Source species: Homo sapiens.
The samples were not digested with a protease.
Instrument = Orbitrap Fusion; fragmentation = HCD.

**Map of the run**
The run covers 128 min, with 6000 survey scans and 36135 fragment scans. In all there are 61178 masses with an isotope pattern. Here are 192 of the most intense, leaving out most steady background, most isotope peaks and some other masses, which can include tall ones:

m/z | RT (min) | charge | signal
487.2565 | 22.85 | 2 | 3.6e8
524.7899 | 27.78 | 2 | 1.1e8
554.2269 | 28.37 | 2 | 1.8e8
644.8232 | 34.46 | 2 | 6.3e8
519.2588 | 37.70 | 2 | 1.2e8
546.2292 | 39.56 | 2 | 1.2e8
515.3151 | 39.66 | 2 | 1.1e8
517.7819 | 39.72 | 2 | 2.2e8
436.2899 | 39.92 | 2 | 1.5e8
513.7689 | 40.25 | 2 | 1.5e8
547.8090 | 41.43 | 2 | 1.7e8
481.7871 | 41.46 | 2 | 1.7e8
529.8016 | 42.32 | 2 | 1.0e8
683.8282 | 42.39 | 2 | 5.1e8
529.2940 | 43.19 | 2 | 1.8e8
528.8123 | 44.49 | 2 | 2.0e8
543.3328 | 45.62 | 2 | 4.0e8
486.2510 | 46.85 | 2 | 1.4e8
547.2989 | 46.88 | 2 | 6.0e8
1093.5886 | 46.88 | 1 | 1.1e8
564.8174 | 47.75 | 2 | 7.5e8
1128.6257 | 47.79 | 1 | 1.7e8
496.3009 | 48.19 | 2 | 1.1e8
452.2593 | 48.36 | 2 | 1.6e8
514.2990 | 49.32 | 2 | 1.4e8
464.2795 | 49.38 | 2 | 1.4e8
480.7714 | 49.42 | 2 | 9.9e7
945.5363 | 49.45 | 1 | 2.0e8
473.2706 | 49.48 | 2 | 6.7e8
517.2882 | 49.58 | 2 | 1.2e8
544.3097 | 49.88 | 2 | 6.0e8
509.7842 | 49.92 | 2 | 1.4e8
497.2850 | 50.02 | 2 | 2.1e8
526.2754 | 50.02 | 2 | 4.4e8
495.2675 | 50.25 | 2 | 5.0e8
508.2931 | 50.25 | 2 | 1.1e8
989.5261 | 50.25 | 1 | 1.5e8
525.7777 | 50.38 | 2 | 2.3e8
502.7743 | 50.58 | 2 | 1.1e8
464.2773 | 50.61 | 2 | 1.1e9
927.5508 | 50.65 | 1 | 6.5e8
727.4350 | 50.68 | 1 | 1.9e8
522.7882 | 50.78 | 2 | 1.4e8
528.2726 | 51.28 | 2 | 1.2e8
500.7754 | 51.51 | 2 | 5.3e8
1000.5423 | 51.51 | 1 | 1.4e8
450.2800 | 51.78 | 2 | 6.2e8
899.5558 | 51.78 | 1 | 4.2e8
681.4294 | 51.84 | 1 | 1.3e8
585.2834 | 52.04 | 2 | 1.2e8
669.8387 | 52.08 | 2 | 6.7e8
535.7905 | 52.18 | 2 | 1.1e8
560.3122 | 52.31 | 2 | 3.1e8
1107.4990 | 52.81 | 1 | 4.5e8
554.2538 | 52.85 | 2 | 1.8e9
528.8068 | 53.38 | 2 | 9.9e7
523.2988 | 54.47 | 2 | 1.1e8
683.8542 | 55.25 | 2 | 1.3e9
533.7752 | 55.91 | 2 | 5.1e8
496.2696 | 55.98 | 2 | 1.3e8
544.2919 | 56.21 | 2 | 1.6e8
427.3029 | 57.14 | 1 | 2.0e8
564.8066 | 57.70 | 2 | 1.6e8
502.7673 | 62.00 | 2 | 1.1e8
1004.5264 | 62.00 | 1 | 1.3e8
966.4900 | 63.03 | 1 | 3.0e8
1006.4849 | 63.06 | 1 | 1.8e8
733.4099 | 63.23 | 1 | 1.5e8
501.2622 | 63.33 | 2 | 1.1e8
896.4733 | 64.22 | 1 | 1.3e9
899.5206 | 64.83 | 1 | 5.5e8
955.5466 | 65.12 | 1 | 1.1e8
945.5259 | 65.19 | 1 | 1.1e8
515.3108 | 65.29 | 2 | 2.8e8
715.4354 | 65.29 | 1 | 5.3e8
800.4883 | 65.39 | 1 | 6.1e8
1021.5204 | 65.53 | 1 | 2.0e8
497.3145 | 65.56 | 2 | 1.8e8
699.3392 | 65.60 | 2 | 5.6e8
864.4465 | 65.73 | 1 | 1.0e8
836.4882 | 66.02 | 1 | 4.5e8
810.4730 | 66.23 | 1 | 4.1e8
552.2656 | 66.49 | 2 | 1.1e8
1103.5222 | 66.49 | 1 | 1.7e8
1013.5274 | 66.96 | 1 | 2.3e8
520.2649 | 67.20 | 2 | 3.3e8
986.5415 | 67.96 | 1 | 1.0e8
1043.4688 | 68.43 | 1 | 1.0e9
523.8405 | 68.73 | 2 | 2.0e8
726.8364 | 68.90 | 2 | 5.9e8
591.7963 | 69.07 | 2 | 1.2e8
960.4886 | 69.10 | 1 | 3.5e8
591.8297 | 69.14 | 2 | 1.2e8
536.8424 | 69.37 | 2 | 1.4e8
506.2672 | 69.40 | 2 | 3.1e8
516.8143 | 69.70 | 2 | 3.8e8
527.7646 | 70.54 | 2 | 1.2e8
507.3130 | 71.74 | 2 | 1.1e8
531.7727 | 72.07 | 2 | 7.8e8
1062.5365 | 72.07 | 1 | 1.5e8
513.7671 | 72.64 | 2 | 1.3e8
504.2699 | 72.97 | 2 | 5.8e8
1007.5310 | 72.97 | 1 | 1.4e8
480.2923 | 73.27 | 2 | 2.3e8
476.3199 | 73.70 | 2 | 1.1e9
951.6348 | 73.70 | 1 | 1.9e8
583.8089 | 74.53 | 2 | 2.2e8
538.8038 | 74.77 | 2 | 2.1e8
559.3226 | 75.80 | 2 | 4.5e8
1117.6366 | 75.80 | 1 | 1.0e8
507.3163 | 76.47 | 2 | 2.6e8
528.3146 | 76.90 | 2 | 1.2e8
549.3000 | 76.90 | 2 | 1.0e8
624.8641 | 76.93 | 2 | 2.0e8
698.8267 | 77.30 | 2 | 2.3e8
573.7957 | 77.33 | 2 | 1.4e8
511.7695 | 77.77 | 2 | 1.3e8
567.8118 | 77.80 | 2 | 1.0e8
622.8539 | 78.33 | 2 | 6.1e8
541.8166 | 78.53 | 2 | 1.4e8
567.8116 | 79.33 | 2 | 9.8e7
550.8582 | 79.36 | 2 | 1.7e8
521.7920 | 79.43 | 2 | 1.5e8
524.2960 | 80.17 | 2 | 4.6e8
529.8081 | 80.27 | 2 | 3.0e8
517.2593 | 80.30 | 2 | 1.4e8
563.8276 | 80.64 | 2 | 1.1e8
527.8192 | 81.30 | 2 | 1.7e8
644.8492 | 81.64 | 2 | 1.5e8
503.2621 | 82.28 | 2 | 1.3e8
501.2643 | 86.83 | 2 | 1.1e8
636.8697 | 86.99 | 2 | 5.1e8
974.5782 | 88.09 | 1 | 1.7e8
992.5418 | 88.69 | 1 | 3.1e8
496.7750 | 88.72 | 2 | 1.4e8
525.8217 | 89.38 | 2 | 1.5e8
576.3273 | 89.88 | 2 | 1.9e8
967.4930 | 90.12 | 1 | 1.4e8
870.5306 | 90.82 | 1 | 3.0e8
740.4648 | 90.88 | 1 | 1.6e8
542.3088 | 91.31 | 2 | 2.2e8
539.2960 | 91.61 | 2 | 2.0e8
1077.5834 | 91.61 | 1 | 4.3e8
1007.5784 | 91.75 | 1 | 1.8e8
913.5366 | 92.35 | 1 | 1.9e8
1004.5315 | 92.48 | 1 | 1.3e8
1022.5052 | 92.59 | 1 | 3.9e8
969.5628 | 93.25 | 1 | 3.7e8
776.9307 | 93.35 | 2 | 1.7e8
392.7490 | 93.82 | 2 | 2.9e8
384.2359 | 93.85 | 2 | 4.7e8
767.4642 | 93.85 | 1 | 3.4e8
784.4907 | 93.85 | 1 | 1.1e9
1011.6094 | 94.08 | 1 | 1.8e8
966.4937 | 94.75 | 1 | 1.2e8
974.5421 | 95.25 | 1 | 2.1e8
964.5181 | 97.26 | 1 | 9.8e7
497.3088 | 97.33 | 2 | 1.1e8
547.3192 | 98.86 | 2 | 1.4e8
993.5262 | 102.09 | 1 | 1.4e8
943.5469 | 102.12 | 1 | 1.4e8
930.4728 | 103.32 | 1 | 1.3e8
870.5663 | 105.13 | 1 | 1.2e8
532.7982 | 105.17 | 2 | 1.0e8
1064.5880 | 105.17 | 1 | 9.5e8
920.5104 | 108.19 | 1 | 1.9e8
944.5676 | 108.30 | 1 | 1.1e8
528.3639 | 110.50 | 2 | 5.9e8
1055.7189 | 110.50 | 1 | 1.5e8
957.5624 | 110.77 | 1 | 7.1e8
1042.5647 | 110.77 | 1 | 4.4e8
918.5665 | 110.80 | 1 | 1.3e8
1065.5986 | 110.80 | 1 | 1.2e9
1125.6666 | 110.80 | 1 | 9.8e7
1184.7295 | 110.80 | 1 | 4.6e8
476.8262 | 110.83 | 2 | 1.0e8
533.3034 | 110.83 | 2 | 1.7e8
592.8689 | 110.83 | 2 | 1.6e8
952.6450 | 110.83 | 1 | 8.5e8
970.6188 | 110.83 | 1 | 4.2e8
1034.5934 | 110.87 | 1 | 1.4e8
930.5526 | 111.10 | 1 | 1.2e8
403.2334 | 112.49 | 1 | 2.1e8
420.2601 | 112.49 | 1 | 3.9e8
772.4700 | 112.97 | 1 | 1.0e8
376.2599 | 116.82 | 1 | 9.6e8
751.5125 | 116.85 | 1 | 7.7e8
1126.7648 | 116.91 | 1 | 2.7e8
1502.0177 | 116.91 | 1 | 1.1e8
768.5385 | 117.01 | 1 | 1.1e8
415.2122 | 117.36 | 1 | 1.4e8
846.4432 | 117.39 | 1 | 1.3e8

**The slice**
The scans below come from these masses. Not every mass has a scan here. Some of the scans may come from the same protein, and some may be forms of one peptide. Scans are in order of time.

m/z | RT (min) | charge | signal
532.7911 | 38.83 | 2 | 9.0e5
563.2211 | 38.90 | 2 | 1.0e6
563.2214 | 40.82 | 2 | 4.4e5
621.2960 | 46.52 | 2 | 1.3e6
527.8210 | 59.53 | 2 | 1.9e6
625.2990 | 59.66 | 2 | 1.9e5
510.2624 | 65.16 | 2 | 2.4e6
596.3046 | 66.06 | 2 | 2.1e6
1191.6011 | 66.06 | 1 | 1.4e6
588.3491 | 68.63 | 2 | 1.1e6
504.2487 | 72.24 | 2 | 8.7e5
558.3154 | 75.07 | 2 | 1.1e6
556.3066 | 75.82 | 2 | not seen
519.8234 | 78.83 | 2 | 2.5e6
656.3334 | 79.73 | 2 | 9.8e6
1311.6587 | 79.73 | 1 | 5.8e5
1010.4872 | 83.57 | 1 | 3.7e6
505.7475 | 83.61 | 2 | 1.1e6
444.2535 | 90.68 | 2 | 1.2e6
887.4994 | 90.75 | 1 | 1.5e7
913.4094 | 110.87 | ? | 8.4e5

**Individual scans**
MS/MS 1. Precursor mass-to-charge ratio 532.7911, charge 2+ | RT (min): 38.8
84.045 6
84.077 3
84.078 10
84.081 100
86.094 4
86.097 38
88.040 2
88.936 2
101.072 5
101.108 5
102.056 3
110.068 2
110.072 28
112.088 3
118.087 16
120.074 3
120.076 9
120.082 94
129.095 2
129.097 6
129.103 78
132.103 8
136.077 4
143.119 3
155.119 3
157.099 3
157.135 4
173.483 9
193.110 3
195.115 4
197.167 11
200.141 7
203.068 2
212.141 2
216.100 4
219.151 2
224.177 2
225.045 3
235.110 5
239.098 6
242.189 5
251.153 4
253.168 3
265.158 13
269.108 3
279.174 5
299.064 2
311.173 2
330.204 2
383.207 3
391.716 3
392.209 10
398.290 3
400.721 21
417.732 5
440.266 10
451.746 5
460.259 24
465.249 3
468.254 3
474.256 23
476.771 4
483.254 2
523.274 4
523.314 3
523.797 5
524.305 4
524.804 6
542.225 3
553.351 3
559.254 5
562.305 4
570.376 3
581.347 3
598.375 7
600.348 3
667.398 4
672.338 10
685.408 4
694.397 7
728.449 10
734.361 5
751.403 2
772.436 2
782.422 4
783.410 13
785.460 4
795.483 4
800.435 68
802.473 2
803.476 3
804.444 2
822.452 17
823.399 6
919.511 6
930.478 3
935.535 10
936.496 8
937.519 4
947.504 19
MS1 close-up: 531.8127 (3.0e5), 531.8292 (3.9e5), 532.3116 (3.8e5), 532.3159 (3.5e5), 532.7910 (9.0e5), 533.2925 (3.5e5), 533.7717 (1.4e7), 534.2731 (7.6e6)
Top hit: KLRAESDFV
Match probability: 99%
Explained peaks:
  84.05 immonium E-H2O
  84.08 immonium K-NH3
  86.10 immonium L/I
  88.04 immonium D
  101.11 a1
  102.06 immonium E
  112.09 immonium R-NH3
  118.09 y1
  120.08 immonium F
  203.07 internal SD
  224.18 b2-H2O
  242.19 b2
  265.16 y2
  391.72 b7-H2O++
  392.21 b7-NH3++
  398.29 b3
  400.72 b7++
  465.25 b8-H2O++
  474.26 b8++
  570.38 a5
  581.35 b5-NH3
  598.38 b5
  667.40 b6-H2O
  685.41 b6
  772.44 a7
  782.42 b7-H2O
  783.41 b7-NH3
  800.44 b7
  823.40 y7
  919.51 a8
  930.48 b8-NH3
  936.50 y8
  947.50 b8

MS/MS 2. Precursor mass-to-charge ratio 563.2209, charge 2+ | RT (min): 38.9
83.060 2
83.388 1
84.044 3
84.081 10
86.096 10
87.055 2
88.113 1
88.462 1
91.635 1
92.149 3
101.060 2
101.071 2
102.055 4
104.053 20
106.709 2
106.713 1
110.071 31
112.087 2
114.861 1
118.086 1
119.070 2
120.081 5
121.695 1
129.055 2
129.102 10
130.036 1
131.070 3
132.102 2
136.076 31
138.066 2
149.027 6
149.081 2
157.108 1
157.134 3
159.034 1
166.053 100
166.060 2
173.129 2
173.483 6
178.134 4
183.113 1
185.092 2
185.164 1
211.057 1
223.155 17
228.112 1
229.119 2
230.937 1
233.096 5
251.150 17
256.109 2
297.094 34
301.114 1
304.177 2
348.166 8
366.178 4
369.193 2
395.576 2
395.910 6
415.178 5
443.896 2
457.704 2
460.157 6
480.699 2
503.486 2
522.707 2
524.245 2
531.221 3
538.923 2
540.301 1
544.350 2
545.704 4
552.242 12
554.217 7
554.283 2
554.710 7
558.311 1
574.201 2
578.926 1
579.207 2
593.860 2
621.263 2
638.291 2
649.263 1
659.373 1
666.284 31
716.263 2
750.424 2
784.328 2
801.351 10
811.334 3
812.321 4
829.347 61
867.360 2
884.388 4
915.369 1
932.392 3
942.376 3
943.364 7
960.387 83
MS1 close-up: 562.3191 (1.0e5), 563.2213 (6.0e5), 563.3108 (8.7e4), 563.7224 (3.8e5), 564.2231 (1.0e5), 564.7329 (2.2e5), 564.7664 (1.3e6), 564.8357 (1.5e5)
Top hit: HLDGENYMM[+15.9949]
Match probability: 99%
Explained peaks:
  84.04 immonium E-H2O
  86.10 immonium L/I
  87.06 immonium N
  102.06 immonium E
  104.05 immonium M
  110.07 immonium H
  136.08 immonium Y
  166.05 y1
  223.16 a2
  229.12 internal LD
  233.10 y2-CH4SO
  251.15 b2
  297.09 y2
  301.11 internal GEN
  348.17 b3-H2O
  366.18 b3
  415.18 b7++
  460.16 y3
  480.70 b8++
  524.25 a5
  531.22 p-CH4SO++
  552.24 b5
  554.22 p-H2O++
  554.71 p-NH3++
  574.20 y4
  638.29 a6
  649.26 b6-NH3
  666.28 b6
  801.35 a7
  811.33 b7-H2O
  812.32 b7-NH3
  829.35 b7
  932.39 a8
  942.38 b8-H2O
  943.36 b8-NH3
  960.39 b8

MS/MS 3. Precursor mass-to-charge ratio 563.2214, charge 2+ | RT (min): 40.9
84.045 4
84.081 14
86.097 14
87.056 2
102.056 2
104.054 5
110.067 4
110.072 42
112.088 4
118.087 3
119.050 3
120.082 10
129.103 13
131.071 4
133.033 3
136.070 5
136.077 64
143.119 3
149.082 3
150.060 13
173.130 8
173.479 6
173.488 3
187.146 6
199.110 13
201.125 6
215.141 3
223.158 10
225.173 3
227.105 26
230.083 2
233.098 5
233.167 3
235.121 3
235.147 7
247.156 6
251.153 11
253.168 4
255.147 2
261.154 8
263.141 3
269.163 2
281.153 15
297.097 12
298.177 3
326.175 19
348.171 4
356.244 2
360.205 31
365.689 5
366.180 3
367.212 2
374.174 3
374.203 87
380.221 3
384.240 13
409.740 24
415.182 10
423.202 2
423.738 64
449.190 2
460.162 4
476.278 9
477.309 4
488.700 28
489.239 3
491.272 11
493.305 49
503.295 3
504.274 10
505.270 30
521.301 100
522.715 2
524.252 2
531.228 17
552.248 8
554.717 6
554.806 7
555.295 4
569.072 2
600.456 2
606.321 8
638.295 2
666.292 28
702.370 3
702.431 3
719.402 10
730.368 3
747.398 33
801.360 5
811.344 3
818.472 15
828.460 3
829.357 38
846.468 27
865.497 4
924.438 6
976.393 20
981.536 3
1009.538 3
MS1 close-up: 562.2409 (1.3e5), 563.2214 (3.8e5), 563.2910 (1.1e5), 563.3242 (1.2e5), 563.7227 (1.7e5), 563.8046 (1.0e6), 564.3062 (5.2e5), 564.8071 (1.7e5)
Same precursor as scan 2, but 2 min later. A modification may sit on another residue here, which would move the fragments between the two sites. The peaks in common include that scan's b2, b3, b5, b6, b7, b7++, y2 and y3.
Top hit: HLDGENYM[+15.9949]M
Match probability: 99%
Explained peaks:
  84.05 immonium E-H2O
  86.10 immonium L/I
  87.06 immonium N
  102.06 immonium E
  104.05 immonium M
  110.07 immonium H
  136.08 immonium Y
  150.06 y1
  223.16 a2
  233.10 y2-CH4SO
  251.15 b2
  297.10 y2
  348.17 b3-H2O
  366.18 b3
  415.18 b7++
  423.20 b4
  460.16 y3
  488.70 b8++
  524.25 a5
  531.23 p-CH4SO++
  552.25 b5
  554.72 p-NH3++
  638.30 a6
  666.29 b6
  801.36 a7
  811.34 b7-H2O
  829.36 b7
  976.39 b8
Probable second peptide in the scan: RLNHPEVYV [z=2] - y1 118.09, y2 281.15, y3 380.22, b3 384.24, b4 521.30, y5 606.32, b6 747.40, b7 846.47, b8 1009.54

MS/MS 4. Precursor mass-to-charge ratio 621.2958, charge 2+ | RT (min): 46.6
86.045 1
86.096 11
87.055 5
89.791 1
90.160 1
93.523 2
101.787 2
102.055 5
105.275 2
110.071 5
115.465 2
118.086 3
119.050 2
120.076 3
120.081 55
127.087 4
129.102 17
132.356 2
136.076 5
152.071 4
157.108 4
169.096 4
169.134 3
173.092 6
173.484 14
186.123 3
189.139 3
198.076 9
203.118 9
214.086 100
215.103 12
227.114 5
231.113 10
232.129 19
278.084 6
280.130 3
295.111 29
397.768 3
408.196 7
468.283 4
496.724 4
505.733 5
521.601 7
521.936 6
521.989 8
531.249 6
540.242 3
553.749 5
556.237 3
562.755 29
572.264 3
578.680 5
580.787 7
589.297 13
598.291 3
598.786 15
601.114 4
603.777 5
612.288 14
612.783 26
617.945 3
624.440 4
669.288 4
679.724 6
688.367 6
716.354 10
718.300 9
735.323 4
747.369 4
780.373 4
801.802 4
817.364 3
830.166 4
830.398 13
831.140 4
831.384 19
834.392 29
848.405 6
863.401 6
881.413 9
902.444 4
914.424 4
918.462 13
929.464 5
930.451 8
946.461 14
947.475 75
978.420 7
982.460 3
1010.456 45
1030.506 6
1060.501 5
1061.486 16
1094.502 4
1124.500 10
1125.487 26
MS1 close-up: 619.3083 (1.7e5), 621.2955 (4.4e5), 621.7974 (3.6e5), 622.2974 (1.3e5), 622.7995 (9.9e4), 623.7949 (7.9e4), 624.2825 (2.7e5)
Top hit: FM[+15.9949]ISRETENV
Match probability: 99%
Explained peaks:
  86.10 immonium L/I
  87.06 immonium N
  102.06 immonium E
  118.09 y1
  120.08 immonium F
  215.10 y2-NH3
  231.11 b2-CH4SO
  232.13 y2
  295.11 b2
  408.20 b3
  496.72 b8-H2O++
  505.73 b8++
  553.75 b9-H2O++
  562.76 b9++
  589.30 p-CH4SO++
  612.29 p-H2O++
  612.78 p-NH3++
  747.37 y6
  780.37 b6
  817.36 y7-NH3
  834.39 y7
  863.40 b7-H2O
  881.41 b7
  929.46 y8-H2O
  930.45 y8-NH3
  946.46 b8-CH4SO
  947.48 y8
  982.46 a8
  1010.46 b8
  1060.50 b9-CH4SO
  1094.50 y9
  1124.50 b9

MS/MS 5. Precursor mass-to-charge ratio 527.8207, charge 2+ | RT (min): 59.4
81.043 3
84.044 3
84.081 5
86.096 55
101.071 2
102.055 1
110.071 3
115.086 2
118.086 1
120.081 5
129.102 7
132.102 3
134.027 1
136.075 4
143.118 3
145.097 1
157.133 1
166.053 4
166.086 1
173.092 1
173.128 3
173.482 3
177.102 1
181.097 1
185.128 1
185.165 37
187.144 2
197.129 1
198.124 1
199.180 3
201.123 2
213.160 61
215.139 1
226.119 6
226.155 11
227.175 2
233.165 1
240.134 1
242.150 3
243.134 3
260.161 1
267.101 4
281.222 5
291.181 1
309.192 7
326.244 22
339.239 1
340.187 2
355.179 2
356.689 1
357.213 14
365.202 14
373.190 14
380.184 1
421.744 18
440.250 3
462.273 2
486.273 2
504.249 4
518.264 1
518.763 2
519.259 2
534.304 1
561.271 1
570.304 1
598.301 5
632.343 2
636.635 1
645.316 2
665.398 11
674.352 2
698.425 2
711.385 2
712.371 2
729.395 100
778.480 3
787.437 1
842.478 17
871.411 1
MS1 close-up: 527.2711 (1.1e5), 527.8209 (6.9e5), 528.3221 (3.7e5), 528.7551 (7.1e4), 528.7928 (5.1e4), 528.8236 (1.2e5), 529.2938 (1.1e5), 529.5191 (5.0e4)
Top hit: VLIPKM[+15.9949]PQL
Match probability: 99%
Explained peaks:
  84.04 immonium Q-NH3
  84.08 immonium K-NH3
  86.10 immonium L/I
  101.07 immonium Q
  132.10 y1
  185.17 a2
  198.12 internal PQ-CO
  199.18 internal LI-CO
  213.16 b2
  226.12 internal PQ
  226.16 internal PK
  227.18 internal LI
  242.15 y2-H2O
  243.13 y2-NH3
  260.16 y2
  326.24 b3
  339.24 internal IPK
  340.19 y3-NH3
  356.69 y6-NH3++
  357.21 y3
  365.20 y6++
  373.19 internal PKM[+15.9949]
  421.74 y7++
  440.25 y4-CH4SO
  462.27 b8++
  486.27 internal IPKM[+15.9949]
  504.25 y4
  598.30 internal PKM[+15.9949]PQ
  632.34 y5
  665.40 y6-CH4SO
  698.43 b6
  712.37 y6-NH3
  729.40 y6
  778.48 y7-CH4SO
  842.48 y7

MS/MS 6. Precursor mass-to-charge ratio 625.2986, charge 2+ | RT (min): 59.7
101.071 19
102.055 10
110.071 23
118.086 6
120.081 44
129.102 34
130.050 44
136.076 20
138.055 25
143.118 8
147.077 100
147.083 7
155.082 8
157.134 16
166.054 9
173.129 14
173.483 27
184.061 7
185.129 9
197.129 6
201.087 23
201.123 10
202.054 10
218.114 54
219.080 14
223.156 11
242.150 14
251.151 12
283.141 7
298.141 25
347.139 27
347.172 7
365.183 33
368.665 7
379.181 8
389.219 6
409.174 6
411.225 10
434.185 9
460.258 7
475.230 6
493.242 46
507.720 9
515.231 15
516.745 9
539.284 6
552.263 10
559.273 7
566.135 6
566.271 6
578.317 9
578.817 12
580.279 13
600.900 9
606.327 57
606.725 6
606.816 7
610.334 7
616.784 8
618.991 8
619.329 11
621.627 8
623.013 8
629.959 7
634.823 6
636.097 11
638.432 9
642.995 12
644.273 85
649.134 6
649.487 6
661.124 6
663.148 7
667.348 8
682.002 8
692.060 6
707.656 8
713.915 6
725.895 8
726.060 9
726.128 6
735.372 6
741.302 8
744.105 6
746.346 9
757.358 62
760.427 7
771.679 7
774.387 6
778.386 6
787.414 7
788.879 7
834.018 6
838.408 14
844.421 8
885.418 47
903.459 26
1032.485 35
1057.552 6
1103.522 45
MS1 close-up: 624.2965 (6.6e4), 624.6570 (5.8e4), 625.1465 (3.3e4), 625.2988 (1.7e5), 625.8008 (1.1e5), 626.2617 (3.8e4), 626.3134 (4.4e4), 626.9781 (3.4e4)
Top hit: AM[+15.9949]QPAEIQFAQ
Match probability: 99%
Explained peaks:
  101.07 immonium Q
  102.06 immonium E
  120.08 immonium F
  130.05 y1-NH3
  147.08 y1
  155.08 b2-CH4SO
  201.09 y2-NH3
  218.11 y2
  219.08 b2
  242.15 internal IQ
  283.14 b3-CH4SO
  298.14 internal PAE
  347.14 b3
  347.17 y3-H2O
  365.18 y3
  389.22 internal IQF
  411.23 internal PAEI
  460.26 internal IQFA
  475.23 y4-H2O
  493.24 y4
  515.23 b5
  539.28 internal PAEIQ
  606.33 y5
  616.78 p-NH3++
  644.27 b6
  735.37 y6
  757.36 b7
  885.42 b8
  903.46 y8
  1032.49 b9
  1103.52 b10

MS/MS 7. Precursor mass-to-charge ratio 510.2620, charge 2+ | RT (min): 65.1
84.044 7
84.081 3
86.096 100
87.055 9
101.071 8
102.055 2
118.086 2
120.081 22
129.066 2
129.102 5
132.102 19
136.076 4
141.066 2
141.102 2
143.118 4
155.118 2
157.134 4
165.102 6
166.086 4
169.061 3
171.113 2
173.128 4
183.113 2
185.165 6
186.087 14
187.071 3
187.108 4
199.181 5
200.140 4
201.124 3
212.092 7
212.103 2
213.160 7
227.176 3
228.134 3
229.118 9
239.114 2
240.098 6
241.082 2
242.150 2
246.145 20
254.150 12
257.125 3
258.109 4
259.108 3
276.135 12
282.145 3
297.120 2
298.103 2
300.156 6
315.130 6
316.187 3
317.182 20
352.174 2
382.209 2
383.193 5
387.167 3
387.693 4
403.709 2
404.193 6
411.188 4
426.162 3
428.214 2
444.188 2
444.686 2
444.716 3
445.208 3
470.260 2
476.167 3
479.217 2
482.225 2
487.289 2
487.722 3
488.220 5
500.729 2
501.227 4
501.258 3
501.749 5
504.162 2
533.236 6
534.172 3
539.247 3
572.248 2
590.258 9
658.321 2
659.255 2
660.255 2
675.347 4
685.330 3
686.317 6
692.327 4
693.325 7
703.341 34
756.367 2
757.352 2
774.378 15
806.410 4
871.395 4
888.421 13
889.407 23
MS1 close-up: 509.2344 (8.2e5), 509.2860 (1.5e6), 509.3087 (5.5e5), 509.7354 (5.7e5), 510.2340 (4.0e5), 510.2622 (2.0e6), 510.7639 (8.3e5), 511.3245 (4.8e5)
Top hit: FQQEGIANI
Match probability: 98%
Explained peaks:
  84.04 immonium E-H2O
  86.10 immonium L/I
  87.06 immonium N
  101.07 immonium Q
  102.06 immonium E
  120.08 immonium F
  132.10 y1
  143.12 internal GI-CO
  169.06 internal EG-H2O
  171.11 internal GI
  186.09 internal AN
  187.07 internal EG
  228.13 y2-H2O
  229.12 y2-NH3
  240.10 internal QE-H2O
  242.15 internal GIA
  246.15 y2
  257.13 internal QQ
  258.11 internal QE
  259.11 b2-NH3
  276.14 b2
  297.12 internal QEG-H2O
  300.16 y3-NH3
  315.13 internal QEG
  317.18 y3
  387.17 b3-NH3
  404.19 b3
  428.21 internal QEGI
  470.26 y5-NH3
  487.29 y5
  501.26 p-H2O++
  501.75 p-NH3++
  533.24 b4
  572.25 b5-H2O
  590.26 b5
  675.35 a6
  685.33 b6-H2O
  686.32 b6-NH3
  703.34 b6
  756.37 b7-H2O
  757.35 b7-NH3
  774.38 b7
  871.40 b8-NH3
  888.42 b8

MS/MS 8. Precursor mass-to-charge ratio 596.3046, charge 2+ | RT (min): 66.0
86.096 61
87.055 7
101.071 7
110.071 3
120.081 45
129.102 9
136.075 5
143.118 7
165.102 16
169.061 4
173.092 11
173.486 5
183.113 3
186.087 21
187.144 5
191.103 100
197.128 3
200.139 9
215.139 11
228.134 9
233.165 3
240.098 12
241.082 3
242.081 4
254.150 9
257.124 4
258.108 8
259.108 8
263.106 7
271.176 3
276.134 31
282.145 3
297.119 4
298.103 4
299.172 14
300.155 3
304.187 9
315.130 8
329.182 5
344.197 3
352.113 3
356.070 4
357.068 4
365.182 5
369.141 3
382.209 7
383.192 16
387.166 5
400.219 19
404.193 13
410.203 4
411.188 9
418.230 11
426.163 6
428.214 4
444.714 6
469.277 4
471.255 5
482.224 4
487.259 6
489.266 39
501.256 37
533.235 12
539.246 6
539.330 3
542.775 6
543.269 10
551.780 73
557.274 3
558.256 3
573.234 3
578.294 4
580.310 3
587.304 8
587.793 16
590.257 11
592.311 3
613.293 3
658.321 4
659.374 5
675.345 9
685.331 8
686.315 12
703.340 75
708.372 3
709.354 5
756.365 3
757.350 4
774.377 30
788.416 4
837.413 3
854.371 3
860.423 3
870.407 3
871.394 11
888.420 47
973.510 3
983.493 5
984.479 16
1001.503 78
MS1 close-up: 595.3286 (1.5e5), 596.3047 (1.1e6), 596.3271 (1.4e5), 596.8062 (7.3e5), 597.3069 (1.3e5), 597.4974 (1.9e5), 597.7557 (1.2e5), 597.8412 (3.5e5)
Compared with scan 7, this peptide measures about 172.09 Da heavier. The peaks in common include scan 7's b2, b3, b4, b5, b6, b7 and b8. Shifted by that mass: scan 7's y1 to 304.19 (y3 here), y2 to 418.23 (y4 here), y3 to 489.27 (y5 here), y5 to 659.37 (y7 here).
Top hit: FQQEGIANITA
Match probability: 98%
Explained peaks:
  86.10 immonium L/I
  87.06 immonium N
  101.07 immonium Q
  120.08 immonium F
  173.09 y2-H2O
  186.09 internal AN
  187.14 internal IT-CO
  191.10 y2
  197.13 internal IT-H2O
  200.14 internal NI-CO
  215.14 internal IT
  228.13 internal NI
  240.10 internal QE-H2O
  257.12 internal QQ
  258.11 internal QE
  259.11 b2-NH3
  276.13 b2
  282.15 internal EGI-H2O
  297.12 internal QEG-H2O
  299.17 internal IAN
  300.16 internal EGI
  304.19 y3
  315.13 internal QEG
  329.18 internal NIT
  387.17 b3-NH3
  400.22 y4-H2O
  404.19 b3
  418.23 y4
  428.21 internal QEGI
  471.26 y5-H2O
  489.27 y5
  533.24 b4
  573.23 b5-NH3
  587.30 p-H2O++
  587.79 p-NH3++
  590.26 b5
  659.37 y7
  675.35 a6
  685.33 b6-H2O
  686.32 b6-NH3
  703.34 b6
  756.37 b7-H2O
  757.35 b7-NH3
  774.38 b7
  788.42 y8
  860.42 a8
  870.41 b8-H2O
  871.39 b8-NH3
  888.42 b8
  973.51 a9
  983.49 b9-H2O
  984.48 b9-NH3
  1001.50 b9

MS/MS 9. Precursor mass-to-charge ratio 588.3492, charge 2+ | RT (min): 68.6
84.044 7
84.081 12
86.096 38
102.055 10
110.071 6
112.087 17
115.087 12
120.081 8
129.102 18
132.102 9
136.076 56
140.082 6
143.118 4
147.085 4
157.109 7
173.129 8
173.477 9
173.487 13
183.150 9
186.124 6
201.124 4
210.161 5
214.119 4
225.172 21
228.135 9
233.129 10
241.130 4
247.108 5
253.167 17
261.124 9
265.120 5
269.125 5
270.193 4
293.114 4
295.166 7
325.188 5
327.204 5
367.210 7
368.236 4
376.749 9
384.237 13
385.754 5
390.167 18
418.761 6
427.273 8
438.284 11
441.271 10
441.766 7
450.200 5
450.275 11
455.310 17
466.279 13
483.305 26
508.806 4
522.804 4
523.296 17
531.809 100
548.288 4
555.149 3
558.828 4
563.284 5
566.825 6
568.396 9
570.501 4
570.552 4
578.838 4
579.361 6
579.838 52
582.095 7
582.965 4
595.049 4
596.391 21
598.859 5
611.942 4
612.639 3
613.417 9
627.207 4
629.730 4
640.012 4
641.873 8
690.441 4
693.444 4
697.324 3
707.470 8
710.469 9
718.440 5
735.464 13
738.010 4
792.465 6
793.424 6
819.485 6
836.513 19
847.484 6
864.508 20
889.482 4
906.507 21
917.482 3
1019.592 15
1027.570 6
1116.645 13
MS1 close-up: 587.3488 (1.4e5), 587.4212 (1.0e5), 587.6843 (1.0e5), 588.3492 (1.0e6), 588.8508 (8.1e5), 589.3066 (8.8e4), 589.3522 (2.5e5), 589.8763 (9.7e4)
Top hit: RLNVLREYL
Match probability: 99%
Explained peaks:
  84.04 immonium E-H2O
  86.10 immonium L/I
  102.06 immonium E
  112.09 immonium R-NH3
  132.10 y1
  136.08 immonium Y
  253.17 b2-NH3
  270.19 b2
  295.17 y2
  327.20 internal LNV
  367.21 b3-NH3
  368.24 b6-NH3++
  376.75 b6++
  384.24 b3
  441.27 b7++
  455.31 a4
  466.28 b4-NH3
  483.31 b4
  522.80 b8++
  563.28 y4-NH3
  568.40 a5
  579.36 b5-NH3
  579.84 p-NH3++
  596.39 b5
  735.46 b6-NH3
  792.47 y6
  864.51 b7-NH3
  889.48 y7-NH3
  906.51 y7
  1019.59 y8
  1027.57 b8-NH3

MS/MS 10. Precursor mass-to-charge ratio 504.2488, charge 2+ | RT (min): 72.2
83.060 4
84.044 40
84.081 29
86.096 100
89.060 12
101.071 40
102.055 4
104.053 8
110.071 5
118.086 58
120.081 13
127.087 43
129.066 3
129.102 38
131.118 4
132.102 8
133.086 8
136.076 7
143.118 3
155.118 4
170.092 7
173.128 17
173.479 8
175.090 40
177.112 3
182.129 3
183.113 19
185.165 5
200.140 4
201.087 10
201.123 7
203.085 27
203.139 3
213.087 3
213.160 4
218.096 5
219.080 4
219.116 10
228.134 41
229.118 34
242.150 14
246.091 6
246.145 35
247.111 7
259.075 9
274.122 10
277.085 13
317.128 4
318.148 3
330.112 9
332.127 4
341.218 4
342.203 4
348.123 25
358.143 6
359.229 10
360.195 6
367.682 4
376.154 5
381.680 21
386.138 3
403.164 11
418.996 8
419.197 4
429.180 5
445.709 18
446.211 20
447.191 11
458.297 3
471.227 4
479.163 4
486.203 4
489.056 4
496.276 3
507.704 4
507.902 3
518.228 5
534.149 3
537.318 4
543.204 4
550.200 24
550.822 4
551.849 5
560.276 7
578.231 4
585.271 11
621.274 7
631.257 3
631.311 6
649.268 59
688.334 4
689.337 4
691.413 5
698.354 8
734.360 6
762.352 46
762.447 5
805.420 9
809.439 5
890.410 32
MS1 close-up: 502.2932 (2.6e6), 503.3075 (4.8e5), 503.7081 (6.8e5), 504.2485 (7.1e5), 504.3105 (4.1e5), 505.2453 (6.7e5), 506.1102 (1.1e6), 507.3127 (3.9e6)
Top hit: AMAEM[+15.9949]VLQV
Match probability: 99%
Explained peaks:
  84.04 immonium E-H2O
  86.10 immonium L/I
  101.07 immonium Q
  102.06 immonium E
  104.05 immonium M
  118.09 y1
  175.09 a2
  185.17 internal VL-CO
  201.09 internal AE
  203.09 b2
  213.16 internal VL
  219.12 internal M[+15.9949]V-CO
  228.13 y2-H2O
  229.12 y2-NH3
  242.15 internal LQ
  246.15 y2
  247.11 internal M[+15.9949]V
  259.08 internal EM[+15.9949]-H2O
  274.12 b3
  277.09 internal EM[+15.9949]
  330.11 internal AEM[+15.9949]-H2O
  332.13 internal MAE
  341.22 y3-H2O
  342.20 y3-NH3
  348.12 internal AEM[+15.9949]
  358.14 internal EM[+15.9949]V-H2O
  359.23 y3
  360.20 internal M[+15.9949]VL
  376.15 internal EM[+15.9949]V
  403.16 b4
  447.19 internal AEM[+15.9949]V
  458.30 y4
  479.16 internal MAEM[+15.9949]
  486.20 b5-CH4SO
  550.20 b5
  585.27 b6-CH4SO
  621.27 a6
  631.26 b6-H2O
  649.27 b6
  698.35 b7-CH4SO
  734.36 a7
  762.35 b7
  805.42 y7
  890.41 b8

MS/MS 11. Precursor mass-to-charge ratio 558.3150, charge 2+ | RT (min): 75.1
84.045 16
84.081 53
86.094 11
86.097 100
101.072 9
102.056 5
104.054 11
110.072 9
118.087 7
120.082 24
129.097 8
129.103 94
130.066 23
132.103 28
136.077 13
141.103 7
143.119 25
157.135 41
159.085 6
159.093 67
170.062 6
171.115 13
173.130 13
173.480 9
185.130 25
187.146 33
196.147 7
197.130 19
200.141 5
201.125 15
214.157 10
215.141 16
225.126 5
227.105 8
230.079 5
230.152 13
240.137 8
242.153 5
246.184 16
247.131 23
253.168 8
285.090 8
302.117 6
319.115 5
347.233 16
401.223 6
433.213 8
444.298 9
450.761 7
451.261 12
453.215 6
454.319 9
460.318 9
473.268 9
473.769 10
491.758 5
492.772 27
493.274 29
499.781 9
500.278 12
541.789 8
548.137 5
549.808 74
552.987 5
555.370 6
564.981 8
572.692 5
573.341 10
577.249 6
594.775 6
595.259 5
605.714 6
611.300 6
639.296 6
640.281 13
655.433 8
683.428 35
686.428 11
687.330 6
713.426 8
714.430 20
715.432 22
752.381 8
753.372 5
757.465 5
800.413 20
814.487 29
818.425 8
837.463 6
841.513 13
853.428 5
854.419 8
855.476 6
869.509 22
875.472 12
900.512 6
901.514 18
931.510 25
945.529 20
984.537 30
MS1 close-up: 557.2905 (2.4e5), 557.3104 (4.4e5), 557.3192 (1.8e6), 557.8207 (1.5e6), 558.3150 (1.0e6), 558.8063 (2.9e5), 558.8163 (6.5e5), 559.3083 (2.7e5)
Top hit: ALLRTQWDL
Match probability: 99%
Explained peaks:
  84.05 immonium Q-NH3
  86.10 immonium L/I
  101.07 immonium Q
  132.10 y1
  157.14 a2
  159.09 immonium W
  185.13 b2
  247.13 y2
  433.21 y3
  454.32 b4
  492.77 b8++
  493.27 b8++ iso1
  549.81 p-NH3++
  555.37 b5
  655.43 a6
  683.43 b6
  800.41 y6-H2O
  818.43 y6
  841.51 a7
  869.51 b7
  931.51 y7
  984.54 b8

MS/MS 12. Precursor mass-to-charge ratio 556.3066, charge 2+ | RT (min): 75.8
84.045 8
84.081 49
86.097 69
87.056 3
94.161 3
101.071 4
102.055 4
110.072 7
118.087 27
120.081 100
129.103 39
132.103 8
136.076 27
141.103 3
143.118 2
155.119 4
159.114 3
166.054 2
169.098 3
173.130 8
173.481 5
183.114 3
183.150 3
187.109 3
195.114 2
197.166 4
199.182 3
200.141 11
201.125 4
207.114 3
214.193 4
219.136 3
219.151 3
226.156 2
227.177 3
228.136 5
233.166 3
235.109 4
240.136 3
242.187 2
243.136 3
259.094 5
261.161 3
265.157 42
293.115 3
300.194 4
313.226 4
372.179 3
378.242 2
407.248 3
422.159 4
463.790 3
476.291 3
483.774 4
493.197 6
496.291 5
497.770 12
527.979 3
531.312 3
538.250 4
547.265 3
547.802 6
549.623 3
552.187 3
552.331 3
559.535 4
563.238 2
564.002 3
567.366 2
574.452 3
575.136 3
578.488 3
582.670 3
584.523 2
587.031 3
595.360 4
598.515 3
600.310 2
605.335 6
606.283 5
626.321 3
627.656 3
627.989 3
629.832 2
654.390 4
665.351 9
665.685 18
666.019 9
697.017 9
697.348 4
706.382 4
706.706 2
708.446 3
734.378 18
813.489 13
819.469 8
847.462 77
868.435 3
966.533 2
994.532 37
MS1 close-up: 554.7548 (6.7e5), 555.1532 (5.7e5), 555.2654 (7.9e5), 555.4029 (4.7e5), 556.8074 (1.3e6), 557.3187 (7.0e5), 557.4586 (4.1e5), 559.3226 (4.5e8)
Top hit: KIAYEEIFV
Match probability: 99%
Explained peaks:
  84.05 immonium E-H2O
  84.08 immonium K-NH3
  86.10 immonium L/I
  102.06 immonium E
  118.09 y1
  120.08 immonium F
  136.08 immonium Y
  207.11 internal AY-CO
  214.19 a2
  233.17 internal IF-CO
  235.11 internal AY
  242.19 b2
  243.14 internal EI
  259.09 internal EE
  261.16 internal IF
  265.16 y2
  293.12 internal YE
  313.23 b3
  372.18 internal EEI
  378.24 y3
  422.16 internal YEE
  476.29 b4
  493.20 internal AYEE
  497.77 b8++
  605.34 b5
  706.38 a6
  734.38 b6
  819.47 a7
  847.46 b7
  966.53 a8
  994.53 b8

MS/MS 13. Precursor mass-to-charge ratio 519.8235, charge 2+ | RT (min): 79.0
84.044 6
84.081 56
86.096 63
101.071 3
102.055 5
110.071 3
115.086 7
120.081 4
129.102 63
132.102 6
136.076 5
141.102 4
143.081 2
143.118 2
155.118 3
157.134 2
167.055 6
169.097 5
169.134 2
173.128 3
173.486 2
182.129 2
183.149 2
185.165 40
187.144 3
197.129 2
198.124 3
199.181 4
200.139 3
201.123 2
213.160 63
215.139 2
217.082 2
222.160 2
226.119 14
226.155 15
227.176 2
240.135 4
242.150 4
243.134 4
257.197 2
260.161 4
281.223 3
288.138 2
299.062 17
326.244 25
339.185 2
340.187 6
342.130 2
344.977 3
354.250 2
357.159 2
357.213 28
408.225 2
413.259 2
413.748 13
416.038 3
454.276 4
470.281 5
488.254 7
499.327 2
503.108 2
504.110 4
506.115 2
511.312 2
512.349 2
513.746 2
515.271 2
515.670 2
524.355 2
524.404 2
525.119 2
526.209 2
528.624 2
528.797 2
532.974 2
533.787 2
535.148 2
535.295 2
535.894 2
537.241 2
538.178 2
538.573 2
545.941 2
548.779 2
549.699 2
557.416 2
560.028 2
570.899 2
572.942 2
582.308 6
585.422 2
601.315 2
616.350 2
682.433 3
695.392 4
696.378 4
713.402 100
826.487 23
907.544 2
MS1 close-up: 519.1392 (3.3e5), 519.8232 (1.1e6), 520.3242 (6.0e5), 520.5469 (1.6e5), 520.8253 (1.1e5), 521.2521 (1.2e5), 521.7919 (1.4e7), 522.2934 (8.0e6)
Compared with scan 5, this peptide measures about 15.99 Da lighter. The peaks in common include that scan's b2, b3, y1, y2 and y3. Moved by the same mass, divided by the ion's charge: scan 5's b6 to 682.43, b8++ to 454.28, y4 to 488.25, y5 to 616.35, y6 to 713.40.
Top hit: VLIPKMPQL
Match probability: 99%
Explained peaks:
  84.04 immonium Q-NH3
  84.08 immonium K-NH3
  86.10 immonium L/I
  101.07 immonium Q
  132.10 y1
  185.17 a2
  198.12 internal PQ-CO
  199.18 internal LI-CO
  213.16 b2
  226.12 internal PQ
  226.16 internal PK
  227.18 internal LI
  242.15 y2-H2O
  243.13 y2-NH3
  260.16 y2
  326.24 b3
  340.19 y3-NH3
  357.16 internal MPQ
  357.21 y3
  413.75 y7++
  454.28 b8++
  470.28 internal IPKM
  488.25 y4
  511.31 p-NH3++
  582.31 internal PKMPQ
  616.35 y5
  682.43 b6
  696.38 y6-NH3
  713.40 y6
  826.49 y7
  907.54 b8

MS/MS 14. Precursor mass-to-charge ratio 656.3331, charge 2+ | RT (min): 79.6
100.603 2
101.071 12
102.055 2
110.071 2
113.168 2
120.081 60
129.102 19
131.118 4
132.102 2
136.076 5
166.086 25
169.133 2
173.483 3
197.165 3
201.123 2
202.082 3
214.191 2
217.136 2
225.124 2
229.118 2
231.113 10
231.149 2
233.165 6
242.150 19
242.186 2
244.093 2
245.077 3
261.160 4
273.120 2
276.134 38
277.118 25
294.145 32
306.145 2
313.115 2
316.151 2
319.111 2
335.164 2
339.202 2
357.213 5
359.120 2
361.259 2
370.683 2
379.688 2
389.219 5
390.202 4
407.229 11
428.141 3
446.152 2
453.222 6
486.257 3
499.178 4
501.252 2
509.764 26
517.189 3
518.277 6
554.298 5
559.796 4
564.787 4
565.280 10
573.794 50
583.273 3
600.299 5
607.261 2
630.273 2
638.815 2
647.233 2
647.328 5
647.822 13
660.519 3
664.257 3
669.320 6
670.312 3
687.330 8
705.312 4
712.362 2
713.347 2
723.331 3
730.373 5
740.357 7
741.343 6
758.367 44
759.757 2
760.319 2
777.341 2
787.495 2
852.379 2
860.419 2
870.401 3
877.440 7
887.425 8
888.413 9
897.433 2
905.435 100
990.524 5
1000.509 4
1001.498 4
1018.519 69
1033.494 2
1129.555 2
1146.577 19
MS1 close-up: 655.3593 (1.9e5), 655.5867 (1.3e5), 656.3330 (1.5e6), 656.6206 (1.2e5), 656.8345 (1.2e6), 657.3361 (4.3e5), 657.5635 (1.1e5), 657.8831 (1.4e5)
Top hit: KLDENSAFLQF
Match probability: 99%
Explained peaks:
  101.07 immonium Q
  102.06 immonium E
  120.08 immonium F
  166.09 y1
  201.12 internal LD-CO
  202.08 internal NS
  214.19 a2
  229.12 internal LD
  233.17 internal FL-CO
  242.15 internal LQ
  242.19 b2
  244.09 internal EN
  245.08 internal DE
  261.16 internal FL
  273.12 internal NSA
  276.13 y2-H2O
  277.12 y2-NH3
  294.15 y2
  306.15 internal SAF
  335.16 b6-H2O++
  339.20 b3-H2O
  357.21 b3
  359.12 internal DEN
  370.68 b7-H2O++
  379.69 b7++
  389.22 y3-H2O
  390.20 y3-NH3
  407.23 y3
  446.15 internal DENS
  453.22 b8++
  486.26 b4
  501.25 b9-NH3++
  509.76 b9++
  554.30 y4
  564.79 b10-H2O++
  565.28 b10-NH3++
  573.79 b10++
  583.27 b5-NH3
  600.30 b5
  647.33 p-H2O++
  647.82 p-NH3++
  669.32 b6-H2O
  687.33 b6
  712.36 y6
  730.37 a7
  740.36 b7-H2O
  741.34 b7-NH3
  758.37 b7
  877.44 a8
  887.43 b8-H2O
  888.41 b8-NH3
  905.44 b8
  990.52 a9
  1000.51 b9-H2O
  1001.50 b9-NH3
  1018.52 b9
  1129.56 b10-NH3
  1146.58 b10

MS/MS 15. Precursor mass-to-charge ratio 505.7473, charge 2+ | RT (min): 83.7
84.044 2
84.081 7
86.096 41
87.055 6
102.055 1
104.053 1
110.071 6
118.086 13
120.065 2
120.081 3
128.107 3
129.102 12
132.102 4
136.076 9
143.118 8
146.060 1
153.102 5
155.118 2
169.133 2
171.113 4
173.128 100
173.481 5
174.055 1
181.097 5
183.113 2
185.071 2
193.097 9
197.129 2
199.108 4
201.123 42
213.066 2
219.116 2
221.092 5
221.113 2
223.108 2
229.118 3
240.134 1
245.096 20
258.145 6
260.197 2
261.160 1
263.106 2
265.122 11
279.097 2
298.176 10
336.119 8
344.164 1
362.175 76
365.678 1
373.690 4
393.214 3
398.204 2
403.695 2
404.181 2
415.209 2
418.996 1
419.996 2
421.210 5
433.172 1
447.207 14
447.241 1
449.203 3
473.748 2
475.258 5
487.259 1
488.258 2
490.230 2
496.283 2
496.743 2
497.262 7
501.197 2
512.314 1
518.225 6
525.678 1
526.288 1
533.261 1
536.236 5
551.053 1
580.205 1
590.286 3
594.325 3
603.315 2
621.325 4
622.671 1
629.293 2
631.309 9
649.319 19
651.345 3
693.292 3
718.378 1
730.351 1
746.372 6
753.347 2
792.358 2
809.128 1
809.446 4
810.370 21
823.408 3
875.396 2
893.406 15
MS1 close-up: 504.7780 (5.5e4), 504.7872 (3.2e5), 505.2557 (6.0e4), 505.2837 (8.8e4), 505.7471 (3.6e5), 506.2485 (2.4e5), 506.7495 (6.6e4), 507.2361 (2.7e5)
Top hit: SLGYDLPM[+15.9949]V
Match probability: 99%
Explained peaks:
  86.10 immonium L/I
  104.05 immonium M
  118.09 y1
  136.08 immonium Y
  143.12 internal LG-CO
  171.11 internal LG
  173.13 a2
  183.11 b2-H2O
  193.10 internal GY-CO
  201.12 b2
  221.09 internal GY
  229.12 internal DL
  240.13 b3-H2O
  245.10 internal PM[+15.9949]
  258.15 b3
  265.12 y2
  279.10 internal YD
  298.18 y3-CH4SO
  336.12 internal GYD
  344.16 y3-H2O
  362.18 y3
  393.21 a4
  421.21 b4
  449.20 internal LGYD
  473.75 p-CH4SO++
  475.26 y4
  496.74 p-H2O++
  518.23 b5-H2O
  526.29 y5-CH4SO
  536.24 b5
  590.29 y5
  621.33 a6
  631.31 b6-H2O
  649.32 b6
  718.38 a7
  746.37 b7
  753.35 y6
  792.36 y7-H2O
  810.37 y7
  875.40 b8-H2O
  893.41 b8

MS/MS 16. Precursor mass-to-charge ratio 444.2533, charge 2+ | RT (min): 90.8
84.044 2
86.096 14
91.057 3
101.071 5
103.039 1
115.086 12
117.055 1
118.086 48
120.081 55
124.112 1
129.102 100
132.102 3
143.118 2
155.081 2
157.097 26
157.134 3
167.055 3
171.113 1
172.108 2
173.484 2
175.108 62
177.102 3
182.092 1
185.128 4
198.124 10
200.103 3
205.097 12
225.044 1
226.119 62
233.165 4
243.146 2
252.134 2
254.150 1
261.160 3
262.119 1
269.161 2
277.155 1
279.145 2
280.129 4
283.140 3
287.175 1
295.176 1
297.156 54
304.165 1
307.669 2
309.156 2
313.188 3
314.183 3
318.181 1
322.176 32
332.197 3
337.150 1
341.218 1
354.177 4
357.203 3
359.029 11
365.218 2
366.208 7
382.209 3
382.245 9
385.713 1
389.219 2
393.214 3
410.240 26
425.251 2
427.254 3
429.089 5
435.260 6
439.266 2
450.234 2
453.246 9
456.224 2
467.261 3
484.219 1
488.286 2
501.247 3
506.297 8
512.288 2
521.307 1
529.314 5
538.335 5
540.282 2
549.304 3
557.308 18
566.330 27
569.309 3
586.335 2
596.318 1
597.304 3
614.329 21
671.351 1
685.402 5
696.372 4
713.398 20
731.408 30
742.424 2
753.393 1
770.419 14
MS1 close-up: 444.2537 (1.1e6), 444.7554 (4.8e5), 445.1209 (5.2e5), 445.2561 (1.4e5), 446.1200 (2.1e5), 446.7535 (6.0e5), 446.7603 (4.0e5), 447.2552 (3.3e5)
Top hit: GVPQALFGV
Match probability: 99%
Explained peaks:
  84.04 immonium Q-NH3
  86.10 immonium L/I
  101.07 immonium Q
  118.09 y1
  120.08 immonium F
  129.10 a2
  157.10 b2
  157.13 internal AL-CO
  172.11 internal QA-CO
  175.11 y2
  177.10 internal FG-CO
  185.13 internal AL
  198.12 internal PQ-CO
  200.10 internal QA
  205.10 internal FG
  226.12 internal PQ
  233.17 internal LF-CO
  254.15 b3
  261.16 internal LF
  297.16 internal PQA
  304.17 y3-H2O
  313.19 internal QAL
  318.18 internal LFG
  322.18 y3
  332.20 internal ALF
  382.21 b4
  389.22 internal ALFG
  410.24 internal PQAL
  425.25 a5
  435.26 y4
  453.25 b5
  506.30 y5
  538.34 a6
  549.30 b6-NH3
  557.31 internal PQALF
  566.33 b6
  614.33 internal PQALFG
  685.40 a7
  696.37 b7-NH3
  713.40 b7
  731.41 y7
  742.42 a8
  753.39 b8-NH3
  770.42 b8

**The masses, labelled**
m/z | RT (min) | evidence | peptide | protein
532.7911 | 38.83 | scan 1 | KLRAESDFV | RRP1B
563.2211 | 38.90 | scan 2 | HLDGENYMM[+15.9949] | NCAPD2
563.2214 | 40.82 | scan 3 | HLDGENYM[+15.9949]M | NCAPD2
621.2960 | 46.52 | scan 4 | FM[+15.9949]ISRETENV | SPTAN1
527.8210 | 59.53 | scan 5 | VLIPKM[+15.9949]PQL | ORMDL1
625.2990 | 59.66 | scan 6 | AM[+15.9949]QPAEIQFAQ | RRP1B
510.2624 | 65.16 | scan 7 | FQQEGIANI | SPTAN1
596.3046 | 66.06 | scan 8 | FQQEGIANITA | SPTAN1
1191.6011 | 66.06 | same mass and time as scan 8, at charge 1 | FQQEGIANITA | SPTAN1
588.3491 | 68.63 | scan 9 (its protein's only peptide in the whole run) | RLNVLREYL | XRN2 (rests on one peptide)
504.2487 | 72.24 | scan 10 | AMAEM[+15.9949]VLQV | NCAPD2
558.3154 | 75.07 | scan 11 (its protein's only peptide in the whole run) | ALLRTQWDL | TRUB2 (rests on one peptide)
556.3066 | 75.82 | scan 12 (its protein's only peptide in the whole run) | KIAYEEIFV | TFPI (rests on one peptide)
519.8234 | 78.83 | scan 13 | VLIPKMPQL | ORMDL1
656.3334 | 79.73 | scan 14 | KLDENSAFLQF | SPTAN1
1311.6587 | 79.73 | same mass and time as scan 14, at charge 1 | KLDENSAFLQF | SPTAN1
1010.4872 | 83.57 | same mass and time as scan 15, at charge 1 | SLGYDLPM[+15.9949]V | SPTAN1
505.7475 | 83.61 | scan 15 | SLGYDLPM[+15.9949]V | SPTAN1
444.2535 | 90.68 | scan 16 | GVPQALFGV | NCAPD2
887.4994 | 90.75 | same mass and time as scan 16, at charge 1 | GVPQALFGV | NCAPD2
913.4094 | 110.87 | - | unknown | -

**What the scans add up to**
- Scans 1 and 6: 2 peptides of Ribosomal RNA processing protein 1 homolog B (RRP1B, Q14684). These scans cover residues 4-14 and 635-643 of its 758 residues.
- Scans 2, 3, 10 and 16: 3 peptides of Condensin complex subunit 1 (NCAPD2, Q15021). These scans cover residues 325-333, 340-348 and 667-675 of its 1401 residues.
- Scans 4, 7, 8, 14 and 15: 5 peptides of Spectrin alpha chain, non-erythrocytic 1 (SPTAN1, Q13813). These scans cover residues 1971-1981, 2028-2038, 2354-2362 and 2394-2403 of its 2472 residues.